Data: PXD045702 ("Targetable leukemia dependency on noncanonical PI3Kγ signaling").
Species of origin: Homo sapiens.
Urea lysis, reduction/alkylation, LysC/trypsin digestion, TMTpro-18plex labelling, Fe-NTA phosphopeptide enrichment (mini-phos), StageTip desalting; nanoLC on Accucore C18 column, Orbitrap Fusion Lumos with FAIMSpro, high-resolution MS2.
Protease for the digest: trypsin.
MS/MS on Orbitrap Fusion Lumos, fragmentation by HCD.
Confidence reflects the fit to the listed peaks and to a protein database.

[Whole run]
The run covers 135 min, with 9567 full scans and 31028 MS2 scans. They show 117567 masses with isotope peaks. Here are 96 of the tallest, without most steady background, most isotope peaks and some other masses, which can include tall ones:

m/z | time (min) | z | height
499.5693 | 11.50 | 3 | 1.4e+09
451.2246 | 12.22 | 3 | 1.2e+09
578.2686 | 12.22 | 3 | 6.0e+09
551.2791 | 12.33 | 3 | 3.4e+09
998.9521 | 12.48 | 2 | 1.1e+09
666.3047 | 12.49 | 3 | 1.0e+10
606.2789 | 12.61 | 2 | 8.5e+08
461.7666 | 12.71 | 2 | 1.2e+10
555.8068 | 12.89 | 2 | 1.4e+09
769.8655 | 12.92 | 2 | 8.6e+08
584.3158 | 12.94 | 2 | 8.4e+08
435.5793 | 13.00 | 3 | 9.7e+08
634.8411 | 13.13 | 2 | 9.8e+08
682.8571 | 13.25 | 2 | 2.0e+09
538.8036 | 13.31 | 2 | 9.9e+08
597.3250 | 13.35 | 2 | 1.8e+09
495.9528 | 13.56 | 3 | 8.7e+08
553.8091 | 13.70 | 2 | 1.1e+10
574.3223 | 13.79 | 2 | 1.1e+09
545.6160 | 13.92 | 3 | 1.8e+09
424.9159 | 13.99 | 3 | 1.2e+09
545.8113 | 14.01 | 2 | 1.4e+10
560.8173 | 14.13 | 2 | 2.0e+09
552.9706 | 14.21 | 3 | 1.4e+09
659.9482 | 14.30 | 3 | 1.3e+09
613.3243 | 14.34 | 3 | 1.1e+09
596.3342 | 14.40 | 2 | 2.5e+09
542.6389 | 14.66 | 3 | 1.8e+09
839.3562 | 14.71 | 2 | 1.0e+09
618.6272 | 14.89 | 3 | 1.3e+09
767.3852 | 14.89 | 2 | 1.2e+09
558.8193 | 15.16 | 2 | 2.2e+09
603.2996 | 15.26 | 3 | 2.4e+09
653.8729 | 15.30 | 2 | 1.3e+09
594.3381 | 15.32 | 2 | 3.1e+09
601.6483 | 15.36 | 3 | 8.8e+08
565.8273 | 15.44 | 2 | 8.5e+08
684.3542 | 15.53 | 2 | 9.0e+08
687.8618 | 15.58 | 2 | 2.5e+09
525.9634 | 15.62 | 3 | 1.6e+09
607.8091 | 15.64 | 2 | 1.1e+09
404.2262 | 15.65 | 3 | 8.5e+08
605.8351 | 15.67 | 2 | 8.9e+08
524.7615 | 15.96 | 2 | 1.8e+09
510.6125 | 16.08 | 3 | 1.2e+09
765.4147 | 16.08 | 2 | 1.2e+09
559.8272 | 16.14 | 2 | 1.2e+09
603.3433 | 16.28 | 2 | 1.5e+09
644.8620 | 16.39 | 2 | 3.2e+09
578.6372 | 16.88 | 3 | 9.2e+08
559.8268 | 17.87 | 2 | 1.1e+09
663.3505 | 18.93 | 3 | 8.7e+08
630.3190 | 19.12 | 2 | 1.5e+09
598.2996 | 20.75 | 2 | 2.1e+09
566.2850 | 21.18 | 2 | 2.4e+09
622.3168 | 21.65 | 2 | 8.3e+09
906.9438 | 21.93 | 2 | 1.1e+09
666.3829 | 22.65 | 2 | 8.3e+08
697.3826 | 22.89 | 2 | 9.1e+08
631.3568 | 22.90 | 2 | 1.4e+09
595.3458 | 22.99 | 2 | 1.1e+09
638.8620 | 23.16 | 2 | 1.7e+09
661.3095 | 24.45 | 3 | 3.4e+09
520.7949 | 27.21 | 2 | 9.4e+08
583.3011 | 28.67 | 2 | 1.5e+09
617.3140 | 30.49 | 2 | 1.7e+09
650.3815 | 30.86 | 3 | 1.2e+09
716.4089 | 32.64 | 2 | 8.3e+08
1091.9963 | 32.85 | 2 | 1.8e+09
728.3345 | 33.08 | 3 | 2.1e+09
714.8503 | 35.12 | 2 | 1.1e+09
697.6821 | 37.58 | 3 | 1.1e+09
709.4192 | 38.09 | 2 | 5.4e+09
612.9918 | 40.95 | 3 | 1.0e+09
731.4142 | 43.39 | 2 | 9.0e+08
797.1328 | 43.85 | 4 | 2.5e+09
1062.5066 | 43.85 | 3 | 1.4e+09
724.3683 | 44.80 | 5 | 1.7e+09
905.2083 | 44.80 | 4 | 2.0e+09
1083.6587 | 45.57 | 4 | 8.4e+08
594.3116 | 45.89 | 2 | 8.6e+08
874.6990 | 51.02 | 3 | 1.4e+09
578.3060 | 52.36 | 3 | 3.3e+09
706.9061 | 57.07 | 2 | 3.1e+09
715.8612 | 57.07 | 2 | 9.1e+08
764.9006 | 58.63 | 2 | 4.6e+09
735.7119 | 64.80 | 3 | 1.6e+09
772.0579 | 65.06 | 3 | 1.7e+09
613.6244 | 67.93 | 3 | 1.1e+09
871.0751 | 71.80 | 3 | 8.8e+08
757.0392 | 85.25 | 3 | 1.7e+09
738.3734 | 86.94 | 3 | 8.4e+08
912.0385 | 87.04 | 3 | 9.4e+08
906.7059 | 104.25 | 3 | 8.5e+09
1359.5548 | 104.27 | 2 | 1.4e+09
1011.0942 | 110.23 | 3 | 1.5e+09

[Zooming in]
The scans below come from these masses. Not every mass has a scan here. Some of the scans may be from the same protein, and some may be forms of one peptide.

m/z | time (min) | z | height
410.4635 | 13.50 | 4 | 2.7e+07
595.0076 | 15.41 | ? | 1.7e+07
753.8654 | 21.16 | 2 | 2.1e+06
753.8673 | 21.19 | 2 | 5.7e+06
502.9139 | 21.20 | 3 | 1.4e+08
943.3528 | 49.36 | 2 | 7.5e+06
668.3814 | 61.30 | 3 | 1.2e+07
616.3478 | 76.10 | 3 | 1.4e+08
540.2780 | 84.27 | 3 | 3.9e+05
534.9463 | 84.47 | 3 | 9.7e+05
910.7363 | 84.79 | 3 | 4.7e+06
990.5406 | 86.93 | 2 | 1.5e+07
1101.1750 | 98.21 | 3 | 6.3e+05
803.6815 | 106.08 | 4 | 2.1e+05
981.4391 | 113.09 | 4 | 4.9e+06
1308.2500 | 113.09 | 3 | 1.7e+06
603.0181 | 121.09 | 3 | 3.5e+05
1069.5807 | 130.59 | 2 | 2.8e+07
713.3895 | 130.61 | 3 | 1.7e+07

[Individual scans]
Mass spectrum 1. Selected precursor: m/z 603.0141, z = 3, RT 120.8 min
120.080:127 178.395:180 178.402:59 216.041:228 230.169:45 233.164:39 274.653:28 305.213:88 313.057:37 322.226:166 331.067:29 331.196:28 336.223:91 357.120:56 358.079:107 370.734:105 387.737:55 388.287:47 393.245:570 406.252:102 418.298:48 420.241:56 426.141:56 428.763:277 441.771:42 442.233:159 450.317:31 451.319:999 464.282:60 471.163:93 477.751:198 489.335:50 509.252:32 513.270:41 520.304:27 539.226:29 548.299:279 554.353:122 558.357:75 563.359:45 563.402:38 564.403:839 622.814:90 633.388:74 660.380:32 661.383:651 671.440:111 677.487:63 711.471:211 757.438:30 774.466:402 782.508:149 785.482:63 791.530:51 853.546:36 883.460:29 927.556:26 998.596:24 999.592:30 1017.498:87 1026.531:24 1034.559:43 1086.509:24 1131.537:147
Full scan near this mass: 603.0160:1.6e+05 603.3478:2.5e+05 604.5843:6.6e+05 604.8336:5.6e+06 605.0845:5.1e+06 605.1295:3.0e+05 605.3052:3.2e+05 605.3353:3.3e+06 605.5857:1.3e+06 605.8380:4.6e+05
Call: (tmtpro)-LAS(ph)LNAAAFLK(tmtpro)
Probability: 90%
From: Bromo adjacent homology domain-containing 1 protein (BAHD1, Q8TBE0)
Peak labels:
  451.319 y1
  564.403 y2
  711.471 y3
  782.508 y4
  853.546 y5
  418.298 b1
  489.335 b2
  883.460 b5
  558.357 b3-H3PO4
  671.440 b4-H3PO4
  785.482 b5-H3PO4
  927.556 b7-H3PO4
  998.596 b8-H3PO4
  120.080 imm F
  305.213 intact tag
  999.592 b8-H3PO4 iso1

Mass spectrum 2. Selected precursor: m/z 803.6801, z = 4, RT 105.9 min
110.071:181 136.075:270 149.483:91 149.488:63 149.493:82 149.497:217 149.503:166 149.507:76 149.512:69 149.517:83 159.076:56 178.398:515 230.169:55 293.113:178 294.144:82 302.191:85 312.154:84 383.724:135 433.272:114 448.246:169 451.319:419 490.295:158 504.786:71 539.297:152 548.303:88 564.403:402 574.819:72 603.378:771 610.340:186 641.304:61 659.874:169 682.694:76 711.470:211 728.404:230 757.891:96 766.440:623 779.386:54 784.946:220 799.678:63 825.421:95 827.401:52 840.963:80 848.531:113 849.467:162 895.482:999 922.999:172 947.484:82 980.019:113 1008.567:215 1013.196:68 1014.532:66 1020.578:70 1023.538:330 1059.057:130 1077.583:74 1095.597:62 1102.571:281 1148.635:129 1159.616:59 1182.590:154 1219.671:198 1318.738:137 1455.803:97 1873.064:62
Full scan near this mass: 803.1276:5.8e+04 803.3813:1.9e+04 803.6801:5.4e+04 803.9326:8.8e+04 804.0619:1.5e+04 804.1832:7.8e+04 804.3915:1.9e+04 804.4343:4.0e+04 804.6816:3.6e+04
Call: (tmtpro)-QGLYELSASNFELHVAQGDHFIK(tmtpro)
Probability: 99%
From: Thioredoxin domain-containing protein 5 (TXNDC5, Q8NBS9)
Peak labels:
  451.319 y1
  564.403 y2
  711.470 y3
  848.531 y4
  1020.578 y6
  1148.635 y7
  574.819 y7^2+
  1219.671 y8
  610.340 y8^2+
  1318.738 y9
  659.874 y9^2+
  1455.803 y10
  728.404 y10^2+
  784.946 y11^2+
  849.467 y12^2+
  922.999 y13^2+
  980.019 y14^2+
  1023.538 y15^2+
  682.694 y15^3+
  1059.057 y16^2+
  1102.571 y17^2+
  433.272 b1
  490.295 b2
  603.378 b3
  766.440 b4
  895.482 b5
  1008.567 b6
  1095.597 b7
  947.484 b14^2+
  1182.590 b19^2+
  1014.532 y15-H2O^2+
  1077.583 b7-H2O
  159.076 internal-SA
  293.113 internal-YE
  110.071 imm H
  136.075 imm Y

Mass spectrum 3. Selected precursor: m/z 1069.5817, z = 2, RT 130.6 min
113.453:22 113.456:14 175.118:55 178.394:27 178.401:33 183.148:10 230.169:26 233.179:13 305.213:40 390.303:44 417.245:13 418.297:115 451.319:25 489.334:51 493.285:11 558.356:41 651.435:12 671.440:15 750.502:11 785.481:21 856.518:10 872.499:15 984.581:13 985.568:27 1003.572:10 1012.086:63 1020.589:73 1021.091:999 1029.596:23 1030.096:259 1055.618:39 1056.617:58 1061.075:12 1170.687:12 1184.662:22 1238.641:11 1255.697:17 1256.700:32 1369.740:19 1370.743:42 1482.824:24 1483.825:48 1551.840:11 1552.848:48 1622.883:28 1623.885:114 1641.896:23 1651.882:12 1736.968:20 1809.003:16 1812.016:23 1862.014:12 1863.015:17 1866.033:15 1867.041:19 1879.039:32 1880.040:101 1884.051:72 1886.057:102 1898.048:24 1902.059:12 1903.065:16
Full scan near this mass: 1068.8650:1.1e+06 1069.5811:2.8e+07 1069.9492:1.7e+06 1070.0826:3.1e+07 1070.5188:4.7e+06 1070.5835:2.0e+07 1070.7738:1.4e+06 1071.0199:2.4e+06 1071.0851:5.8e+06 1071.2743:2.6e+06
Call: (tmtpro)-LAS(ph)LNAEALNNLLLER
Probability: 99%
From: Bromo adjacent homology domain-containing 1 protein (BAHD1, Q8TBE0)
Peak labels:
  175.118 y1
  417.245 y3
  984.581 y8
  1055.618 y9
  1184.662 y10
  1255.697 y11
  1369.740 y12
  1482.824 y13
  418.297 b1
  489.334 b2
  1551.840 y14-H3PO4
  1622.883 y15-H3PO4
  558.356 b3-H3PO4
  671.440 b4-H3PO4
  785.481 b5-H3PO4
  856.518 b6-H3PO4
  985.568 b7-H3PO4
  390.303 a1
  1020.589 parent-H3PO4^2+
  1061.075 parent-NH3^2+
  305.213 intact tag

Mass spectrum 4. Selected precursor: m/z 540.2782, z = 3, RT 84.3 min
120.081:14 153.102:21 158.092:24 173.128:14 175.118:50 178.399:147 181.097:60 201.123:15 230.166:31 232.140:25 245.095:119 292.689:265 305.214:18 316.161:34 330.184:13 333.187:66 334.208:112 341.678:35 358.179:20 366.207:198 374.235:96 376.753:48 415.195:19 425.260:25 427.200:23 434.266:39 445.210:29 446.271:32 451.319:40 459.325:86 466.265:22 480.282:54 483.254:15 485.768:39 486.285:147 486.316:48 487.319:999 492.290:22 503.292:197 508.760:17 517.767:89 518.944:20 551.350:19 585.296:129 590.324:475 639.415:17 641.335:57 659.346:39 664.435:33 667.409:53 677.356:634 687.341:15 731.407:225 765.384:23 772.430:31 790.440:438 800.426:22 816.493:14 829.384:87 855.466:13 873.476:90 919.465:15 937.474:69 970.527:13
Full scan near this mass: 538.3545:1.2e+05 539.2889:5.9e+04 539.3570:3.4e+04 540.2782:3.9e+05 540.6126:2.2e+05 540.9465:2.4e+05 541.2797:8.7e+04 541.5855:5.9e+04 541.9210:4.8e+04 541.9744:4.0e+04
Call: (tmtpro)-S(ph)LPM(ox)LSSGLTGR
Probability: 99%
From: Bromo adjacent homology domain-containing 1 protein (BAHD1, Q8TBE0)
Peak labels:
  175.118 y1
  232.140 y2
  333.187 y3
  446.271 y4
  503.292 y5
  590.324 y6
  677.356 y7
  790.440 y8
  937.474 y9
  517.767 y10^2+
  585.296 b2
  829.384 b4
  158.092 y1-NH3
  316.161 y3-NH3
  659.346 y7-H2O
  772.430 y8-H2O
  873.476 y9-CH4SO
  919.465 y9-H2O
  970.527 y10-CH4SO
  485.768 y10-CH4SO^2+
  508.760 y10-H2O^2+
  487.319 b2-H3PO4
  731.407 b4-H3PO4
  765.384 b4-CH4SO
  518.944 parent-CH4SO^3+
  173.128 internal-LS-CO
  201.123 internal-LS
  245.095 internal-PM(ox)
  358.179 internal-LPM(ox)
  445.210 internal-PM(ox)LS
  305.214 intact tag

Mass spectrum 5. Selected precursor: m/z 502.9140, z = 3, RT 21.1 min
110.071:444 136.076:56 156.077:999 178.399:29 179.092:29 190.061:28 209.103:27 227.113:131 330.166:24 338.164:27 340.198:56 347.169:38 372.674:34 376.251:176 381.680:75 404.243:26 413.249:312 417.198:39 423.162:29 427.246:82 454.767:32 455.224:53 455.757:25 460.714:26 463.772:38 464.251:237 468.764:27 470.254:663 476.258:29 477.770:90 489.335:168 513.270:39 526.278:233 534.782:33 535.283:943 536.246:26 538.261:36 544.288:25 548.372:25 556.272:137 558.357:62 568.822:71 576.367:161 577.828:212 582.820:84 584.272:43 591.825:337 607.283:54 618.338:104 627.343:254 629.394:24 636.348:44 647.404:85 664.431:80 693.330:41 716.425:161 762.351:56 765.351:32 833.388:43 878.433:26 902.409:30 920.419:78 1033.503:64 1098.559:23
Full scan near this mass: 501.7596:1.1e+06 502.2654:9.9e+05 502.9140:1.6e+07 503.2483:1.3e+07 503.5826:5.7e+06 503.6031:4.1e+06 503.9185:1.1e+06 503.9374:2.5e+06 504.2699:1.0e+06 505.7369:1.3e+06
Call: (tmtpro)-ALSAS(ph)HTDLAH
Probability: 99%
From: Isoform J of Kinesin light chain 1 (KLC1, Q07866-4) (or a close relative)
Peak labels:
  156.077 y1
  227.113 y2
  340.198 y3
  455.224 y4
  556.272 y5
  693.330 y6
  347.169 y6^2+
  376.251 b1
  489.335 b2
  576.367 b3
  647.404 b4
  584.272 b8^2+
  209.103 y2-H2O
  538.261 y5-H2O
  338.164 y6-H2O^2+
  762.351 y7-H3PO4
  381.680 y7-H3PO4^2+
  833.388 y8-H3PO4
  417.198 y8-H3PO4^2+
  920.419 y9-H3PO4
  460.714 y9-H3PO4^2+
  1033.503 y10-H3PO4
  558.357 b3-H2O
  629.394 b4-H2O
  716.425 b5-H3PO4
  427.246 b6-H3PO4^2+
  477.770 b7-H3PO4^2+
  535.283 b8-H3PO4^2+
  591.825 b9-H3PO4^2+
  627.343 b10-H3PO4^2+
  548.372 a3
  470.254 parent-H3PO4^3+
  330.166 internal-TDL
  110.071 imm H

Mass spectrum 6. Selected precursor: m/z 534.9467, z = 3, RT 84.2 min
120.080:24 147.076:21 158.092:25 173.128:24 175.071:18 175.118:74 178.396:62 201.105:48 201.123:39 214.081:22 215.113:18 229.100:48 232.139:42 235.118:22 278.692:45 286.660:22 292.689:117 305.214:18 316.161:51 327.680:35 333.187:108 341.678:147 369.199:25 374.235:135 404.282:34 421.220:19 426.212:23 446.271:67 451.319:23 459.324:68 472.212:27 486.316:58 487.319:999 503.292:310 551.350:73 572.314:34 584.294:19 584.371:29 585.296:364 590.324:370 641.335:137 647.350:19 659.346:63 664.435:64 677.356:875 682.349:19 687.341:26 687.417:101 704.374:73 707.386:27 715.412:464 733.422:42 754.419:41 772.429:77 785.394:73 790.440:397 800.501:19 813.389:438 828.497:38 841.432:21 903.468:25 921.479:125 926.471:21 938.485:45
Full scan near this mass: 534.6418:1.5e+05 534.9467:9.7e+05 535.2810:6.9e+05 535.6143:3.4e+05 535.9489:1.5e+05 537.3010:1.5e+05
Compared with scan 4, this peptide measures about 15.99 Da lighter. The peaks in common include scan 4's y1, y2, y3, y4, y5, y6, y7 and y8. Shifted by that mass: that scan's b4 to 813.389, y9 to 921.479.
Call: (tmtpro)-S(ph)LPMLSSGLTGR
Probability: 99%
From: Bromo adjacent homology domain-containing 1 protein (BAHD1, Q8TBE0)
Peak labels:
  175.118 y1
  232.139 y2
  333.187 y3
  446.271 y4
  503.292 y5
  590.324 y6
  677.356 y7
  790.440 y8
  921.479 y9
  472.212 b1
  585.296 b2
  682.349 b3
  813.389 b4
  926.471 b5
  158.092 y1-NH3
  215.113 y2-NH3
  316.161 y3-NH3
  572.314 y6-H2O
  286.660 y6-H2O^2+
  659.346 y7-H2O
  772.429 y8-H2O
  903.468 y9-H2O
  487.319 b2-H3PO4
  584.371 b3-H3PO4
  715.412 b4-H3PO4
  828.497 b5-H3PO4
  785.394 a4
  147.076 internal-SS-CO
  173.128 internal-LS-CO
  175.071 internal-SS
  201.105 internal-PM-CO
  201.123 internal-LS
  229.100 internal-PM
  305.214 intact tag

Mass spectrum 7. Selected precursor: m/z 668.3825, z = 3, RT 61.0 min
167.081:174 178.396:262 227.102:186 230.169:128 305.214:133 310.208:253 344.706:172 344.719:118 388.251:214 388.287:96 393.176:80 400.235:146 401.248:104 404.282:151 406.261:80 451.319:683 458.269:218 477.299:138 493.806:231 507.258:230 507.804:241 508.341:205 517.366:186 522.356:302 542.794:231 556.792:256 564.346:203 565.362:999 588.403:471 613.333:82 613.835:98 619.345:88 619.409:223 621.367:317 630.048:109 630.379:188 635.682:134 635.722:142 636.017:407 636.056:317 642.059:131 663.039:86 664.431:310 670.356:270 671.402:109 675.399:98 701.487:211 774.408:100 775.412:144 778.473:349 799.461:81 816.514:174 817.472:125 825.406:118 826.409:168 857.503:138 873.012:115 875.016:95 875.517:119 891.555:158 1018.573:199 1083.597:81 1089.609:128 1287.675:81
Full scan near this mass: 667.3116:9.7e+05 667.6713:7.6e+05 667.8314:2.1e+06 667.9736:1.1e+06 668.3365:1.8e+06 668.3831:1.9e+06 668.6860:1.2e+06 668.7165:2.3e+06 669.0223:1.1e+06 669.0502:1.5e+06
Call: (tmtpro)-RASS(ph)LNVLNVGGK(tmtpro)
Probability: 80%
Other possibilities: (tmtpro)-RAS(ph)SLNVLNVGGK(tmtpro) - 20%
The peaks do not settle the modification site.
From: Isoform J of Kinesin light chain 1 (KLC1, Q07866-4) (or a close relative)
Peak labels (first sequence):
  451.319 y1
  508.341 y2
  565.362 y3
  664.431 y4
  778.473 y5
  891.555 y6
  507.258 b6^2+
  556.792 b7^2+
  613.333 b8^2+
  670.356 b9^2+
  344.706 b4-H3PO4^2+
  401.248 b5-H3PO4^2+
  458.269 b6-H3PO4^2+
  507.804 b7-H3PO4^2+
  564.346 b8-H3PO4^2+
  621.367 b9-H3PO4^2+
  635.722 parent-H3PO4^3+
  305.214 intact tag
  613.835 b8^2+ iso1
  636.056 parent-H3PO4^3+ iso1

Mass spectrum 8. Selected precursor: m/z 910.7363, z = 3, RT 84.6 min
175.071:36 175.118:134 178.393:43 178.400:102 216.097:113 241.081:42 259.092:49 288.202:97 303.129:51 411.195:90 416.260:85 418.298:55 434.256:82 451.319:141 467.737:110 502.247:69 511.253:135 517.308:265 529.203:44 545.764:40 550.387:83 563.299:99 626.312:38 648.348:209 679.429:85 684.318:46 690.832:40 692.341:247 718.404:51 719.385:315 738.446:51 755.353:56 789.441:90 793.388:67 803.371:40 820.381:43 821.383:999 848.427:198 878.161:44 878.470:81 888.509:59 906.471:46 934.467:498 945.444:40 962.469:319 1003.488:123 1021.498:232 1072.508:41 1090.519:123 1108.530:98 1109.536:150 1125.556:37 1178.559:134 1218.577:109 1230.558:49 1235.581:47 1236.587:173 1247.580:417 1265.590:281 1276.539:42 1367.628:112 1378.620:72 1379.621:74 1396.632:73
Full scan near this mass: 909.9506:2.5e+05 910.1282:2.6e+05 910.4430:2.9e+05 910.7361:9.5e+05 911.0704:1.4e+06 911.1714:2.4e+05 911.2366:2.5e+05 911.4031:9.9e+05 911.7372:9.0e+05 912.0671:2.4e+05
Call: (tmtpro)-EEEELSSQMSS(ph)FNEAMTQIR
Probability: 98%
From: Kinesin-like protein KIF2C (KIF2C, Q99661)
Peak labels:
  175.118 y1
  288.202 y2
  416.260 y3
  517.308 y4
  648.348 y5
  719.385 y6
  848.427 y7
  962.469 y8
  1109.536 y9
  1276.539 y10
  434.256 b1
  563.299 b2
  692.341 b3
  821.383 b4
  934.467 b5
  1021.498 b6
  1108.530 b7
  1236.587 b8
  1367.628 b9
  945.444 y8-NH3
  1178.559 y10-H3PO4
  1265.590 y11-H3PO4
  1396.632 y12-H3PO4
  803.371 b4-H2O
  1003.488 b6-H2O
  1090.519 b7-H2O
  1218.577 b8-H2O
  793.388 a4
  906.471 a5
  175.071 internal-SS
  216.097 internal-SQ
  241.081 internal-EE-H2O
  259.092 internal-EE
  303.129 internal-SSQ

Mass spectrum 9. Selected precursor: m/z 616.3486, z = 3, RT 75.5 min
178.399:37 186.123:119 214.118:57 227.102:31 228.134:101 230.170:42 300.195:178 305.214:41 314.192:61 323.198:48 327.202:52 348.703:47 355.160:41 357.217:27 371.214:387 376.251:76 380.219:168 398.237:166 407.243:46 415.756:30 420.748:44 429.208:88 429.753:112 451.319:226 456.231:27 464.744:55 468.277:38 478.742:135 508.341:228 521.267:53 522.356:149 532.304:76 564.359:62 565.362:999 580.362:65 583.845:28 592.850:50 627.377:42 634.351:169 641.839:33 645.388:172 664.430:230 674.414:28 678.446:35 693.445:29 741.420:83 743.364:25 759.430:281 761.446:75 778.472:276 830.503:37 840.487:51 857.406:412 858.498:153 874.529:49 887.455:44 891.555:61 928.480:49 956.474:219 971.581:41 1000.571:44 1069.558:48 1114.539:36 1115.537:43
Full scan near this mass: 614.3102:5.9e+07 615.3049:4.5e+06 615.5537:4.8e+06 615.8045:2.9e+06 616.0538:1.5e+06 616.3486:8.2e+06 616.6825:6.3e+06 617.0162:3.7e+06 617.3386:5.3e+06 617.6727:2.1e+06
Call: (tmtpro)-ASS(ph)LNVLNVGGK(tmtpro)
Probability: 60%
Other possibilities: (tmtpro)-AS(ph)SLNVLNVGGK(tmtpro) - 40%
The peaks do not settle the modification site.
From: Isoform J of Kinesin light chain 1 (KLC1, Q07866-4) (or a close relative)
Peak labels (first sequence):
  451.319 y1
  508.341 y2
  565.362 y3
  664.430 y4
  778.472 y5
  891.555 y6
  376.251 b1
  743.364 b4
  857.406 b5
  956.474 b6
  1069.558 b7
  761.446 y5-NH3
  874.529 y6-NH3
  532.304 b3-H3PO4
  645.388 b4-H3PO4
  759.430 b5-H3PO4
  858.498 b6-H3PO4
  971.581 b7-H3PO4
  928.480 a6
  186.123 internal-NV-CO
  214.118 internal-NV
  228.134 internal-LN
  327.202 internal-LNV
  305.214 intact tag

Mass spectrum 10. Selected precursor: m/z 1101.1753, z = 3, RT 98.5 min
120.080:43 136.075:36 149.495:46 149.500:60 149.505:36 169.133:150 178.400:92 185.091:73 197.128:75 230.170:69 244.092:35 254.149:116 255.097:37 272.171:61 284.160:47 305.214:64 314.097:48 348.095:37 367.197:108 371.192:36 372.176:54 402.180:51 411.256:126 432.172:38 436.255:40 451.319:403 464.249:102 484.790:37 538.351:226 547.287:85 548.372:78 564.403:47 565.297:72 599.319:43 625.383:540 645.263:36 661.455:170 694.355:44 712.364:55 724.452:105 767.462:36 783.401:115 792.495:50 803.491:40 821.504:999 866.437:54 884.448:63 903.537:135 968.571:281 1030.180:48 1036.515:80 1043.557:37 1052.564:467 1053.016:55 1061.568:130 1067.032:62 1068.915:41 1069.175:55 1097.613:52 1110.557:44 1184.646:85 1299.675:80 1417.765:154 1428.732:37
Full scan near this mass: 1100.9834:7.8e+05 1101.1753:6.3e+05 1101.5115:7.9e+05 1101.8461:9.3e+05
Call: (ac)-AALS(ph)PTFATSTQDSTC(cam)LQDSEFPVSSK(tmtpro)
Probability: 98%
From: Zinc finger protein 317 (ZNF317, Q96PQ6)
Peak labels:
  451.319 y1
  538.351 y2
  625.383 y3
  724.452 y4
  821.504 y5
  411.256 y5^2+
  968.571 y6
  484.790 y6^2+
  1097.613 y7
  1184.646 y8
  1299.675 y9
  185.091 b2
  803.491 y5-H2O
  367.197 b4-H3PO4
  464.249 b5-H3PO4
  565.297 b6-H3PO4
  645.263 b6-H2O
  712.364 b7-H3PO4
  783.401 b8-H3PO4
  884.448 b9-H3PO4
  169.133 internal-PV-CO
  197.128 internal-PV
  244.092 internal-QD
  284.160 internal-PVS
  371.192 internal-PVSS
  402.180 internal-C(cam)LQ
  432.172 internal-STQD
  120.080 imm F
  305.214 intact tag

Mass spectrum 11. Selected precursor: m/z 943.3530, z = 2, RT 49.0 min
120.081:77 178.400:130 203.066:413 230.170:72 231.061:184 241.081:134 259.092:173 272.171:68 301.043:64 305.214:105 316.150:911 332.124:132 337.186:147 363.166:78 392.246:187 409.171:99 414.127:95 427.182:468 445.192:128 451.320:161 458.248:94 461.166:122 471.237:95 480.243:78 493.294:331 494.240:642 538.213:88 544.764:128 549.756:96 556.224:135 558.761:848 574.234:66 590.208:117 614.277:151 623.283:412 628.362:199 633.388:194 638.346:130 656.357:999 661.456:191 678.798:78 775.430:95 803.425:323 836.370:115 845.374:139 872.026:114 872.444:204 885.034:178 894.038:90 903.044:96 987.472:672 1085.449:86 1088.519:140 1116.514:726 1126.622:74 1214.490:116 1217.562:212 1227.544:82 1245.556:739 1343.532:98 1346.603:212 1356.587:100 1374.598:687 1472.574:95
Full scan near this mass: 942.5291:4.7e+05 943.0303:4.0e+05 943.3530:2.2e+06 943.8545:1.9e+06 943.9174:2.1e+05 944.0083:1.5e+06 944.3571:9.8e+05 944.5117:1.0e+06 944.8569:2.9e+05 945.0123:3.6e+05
Call: (tmtpro)-STYFS(ph)DEEELS(ph)D
Probability: 99%
From: Zinc finger CCHC-type and RNA-binding motif-containing protein 1 (ZCRB1, Q8TBF4)
Peak labels:
  301.043 y2
  414.127 y3
  392.246 b1
  493.294 b2
  656.357 b3
  803.425 b4
  1085.449 b6
  1214.490 b7
  1343.532 b8
  1472.574 b9
  203.066 y2-H3PO4
  316.150 y3-H3PO4
  445.192 y4-H3PO4
  574.234 y5-H3PO4
  638.346 b3-H2O
  872.444 b5-H3PO4
  987.472 b6-H3PO4
  1116.514 b7-H3PO4
  1245.556 b8-H3PO4
  1374.598 b9-H3PO4
  628.362 a3
  775.430 a4
  241.081 internal-EE-H2O
  259.092 internal-EE
  120.081 imm F
  305.214 intact tag

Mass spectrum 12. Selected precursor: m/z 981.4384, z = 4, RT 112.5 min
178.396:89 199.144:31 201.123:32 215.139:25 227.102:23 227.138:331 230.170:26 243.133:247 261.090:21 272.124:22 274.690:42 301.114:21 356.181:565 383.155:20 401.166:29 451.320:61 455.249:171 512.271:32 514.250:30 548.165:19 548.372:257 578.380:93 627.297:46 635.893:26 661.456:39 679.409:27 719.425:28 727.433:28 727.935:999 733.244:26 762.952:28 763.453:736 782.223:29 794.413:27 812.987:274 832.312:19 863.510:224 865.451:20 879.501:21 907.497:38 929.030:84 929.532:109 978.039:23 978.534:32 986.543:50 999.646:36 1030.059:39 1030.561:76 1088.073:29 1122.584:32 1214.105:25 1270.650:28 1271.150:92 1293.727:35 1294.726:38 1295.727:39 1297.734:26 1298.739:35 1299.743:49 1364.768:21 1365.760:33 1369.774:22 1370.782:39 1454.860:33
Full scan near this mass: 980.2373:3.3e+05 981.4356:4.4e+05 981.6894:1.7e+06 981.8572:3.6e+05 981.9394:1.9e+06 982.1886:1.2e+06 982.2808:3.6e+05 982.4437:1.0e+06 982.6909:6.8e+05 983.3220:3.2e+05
Call: (ac)-ALEVGDMEDGQLS(ph)DS(ph)DSDMTVAPSDRPLQLPK(tmtpro)
Probability: 85%
Other possibilities: (ac)-ALEVGDMEDGQLS(ph)DSDS(ph)DMTVAPSDRPLQLPK(tmtpro) - 5%; (ac)-ALEVGDMEDGQLSDS(ph)DS(ph)DMTVAPSDRPLQLPK(tmtpro) - 5%
The peaks do not settle the modification site.
From: Phosphorylated adapter RNA export protein (PHAX, Q9H814)
Peak labels (first sequence):
  451.320 y1
  548.372 y2
  274.690 y2^2+
  661.456 y3
  999.646 y6
  578.380 y7^2+
  635.893 y8^2+
  679.409 y9^2+
  1454.860 y10
  727.935 y10^2+
  763.453 y11^2+
  812.987 y12^2+
  863.510 y13^2+
  929.030 y14^2+
  986.543 y15^2+
  1030.059 y16^2+
  227.138 b2
  356.181 b3
  455.249 b4
  512.271 b5
  627.297 b6
  719.425 y10-NH3^2+
  978.039 y15-NH3^2+
  199.144 a2
  201.123 internal-TV
  215.139 internal-LE-CO
  243.133 internal-LE
  261.090 internal-ME
  272.124 internal-VGD
  301.114 internal-DGQ
  401.166 internal-EVGD
  929.532 y14^2+ iso1
  978.534 y15-NH3^2+ iso1
  1030.561 y16^2+ iso1

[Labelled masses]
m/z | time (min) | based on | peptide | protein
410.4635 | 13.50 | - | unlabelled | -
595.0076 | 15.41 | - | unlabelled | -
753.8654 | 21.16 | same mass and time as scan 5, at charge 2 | (tmtpro)-ALSAS(ph)HTDLAH | KLC1 (or a close relative)
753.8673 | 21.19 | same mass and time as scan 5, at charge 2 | (tmtpro)-ALSAS(ph)HTDLAH | KLC1 (or a close relative)
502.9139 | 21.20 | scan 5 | (tmtpro)-ALSAS(ph)HTDLAH | KLC1 (or a close relative)
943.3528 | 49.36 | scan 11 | (tmtpro)-STYFS(ph)DEEELS(ph)D | ZCRB1
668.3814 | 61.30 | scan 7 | (tmtpro)-RASS(ph)LNVLNVGGK(tmtpro) (site uncertain) | KLC1 (or a close relative)
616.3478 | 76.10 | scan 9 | (tmtpro)-ASS(ph)LNVLNVGGK(tmtpro) (site uncertain) | KLC1 (or a close relative)
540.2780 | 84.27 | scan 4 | (tmtpro)-S(ph)LPM(ox)LSSGLTGR | BAHD1
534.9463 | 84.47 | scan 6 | (tmtpro)-S(ph)LPMLSSGLTGR | BAHD1
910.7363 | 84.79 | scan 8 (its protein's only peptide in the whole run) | (tmtpro)-EEEELSSQMSS(ph)FNEAMTQIR | KIF2C (rests on one peptide)
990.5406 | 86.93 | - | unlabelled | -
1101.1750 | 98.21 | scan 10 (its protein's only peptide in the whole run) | (ac)-AALS(ph)PTFATSTQDSTC(cam)LQDSEFPVSSK(tmtpro) | ZNF317 (rests on one peptide)
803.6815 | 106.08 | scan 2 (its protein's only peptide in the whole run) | (tmtpro)-QGLYELSASNFELHVAQGDHFIK(tmtpro) | TXNDC5 (rests on one peptide)
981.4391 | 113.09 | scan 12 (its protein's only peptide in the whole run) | (ac)-ALEVGDMEDGQLS(ph)DS(ph)DSDMTVAPSDRPLQLPK(tmtpro) (site uncertain) | PHAX (rests on one peptide)
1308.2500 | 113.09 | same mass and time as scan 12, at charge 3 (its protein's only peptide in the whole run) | (ac)-ALEVGDMEDGQLS(ph)DS(ph)DSDMTVAPSDRPLQLPK(tmtpro) (site uncertain) | PHAX (rests on one peptide)
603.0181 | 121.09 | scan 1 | (tmtpro)-LAS(ph)LNAAAFLK(tmtpro) | BAHD1
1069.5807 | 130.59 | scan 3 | (tmtpro)-LAS(ph)LNAEALNNLLLER | BAHD1
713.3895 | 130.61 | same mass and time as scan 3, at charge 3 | (tmtpro)-LAS(ph)LNAEALNNLLLER | BAHD1

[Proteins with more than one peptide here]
- Scans 1, 3, 4 and 6: 3 peptides of Bromo adjacent homology domain-containing 1 protein (BAHD1, Q8TBE0). These scans cover residues 8-19, 119-134 and 204-214 of its 780 residues.
- Scans 5, 7 and 9: 3 peptides of Isoform J of Kinesin light chain 1 (KLC1, Q07866-4). These scans cover residues 597-609 and 627-637 of its 637 residues. Each could also come from a close relative.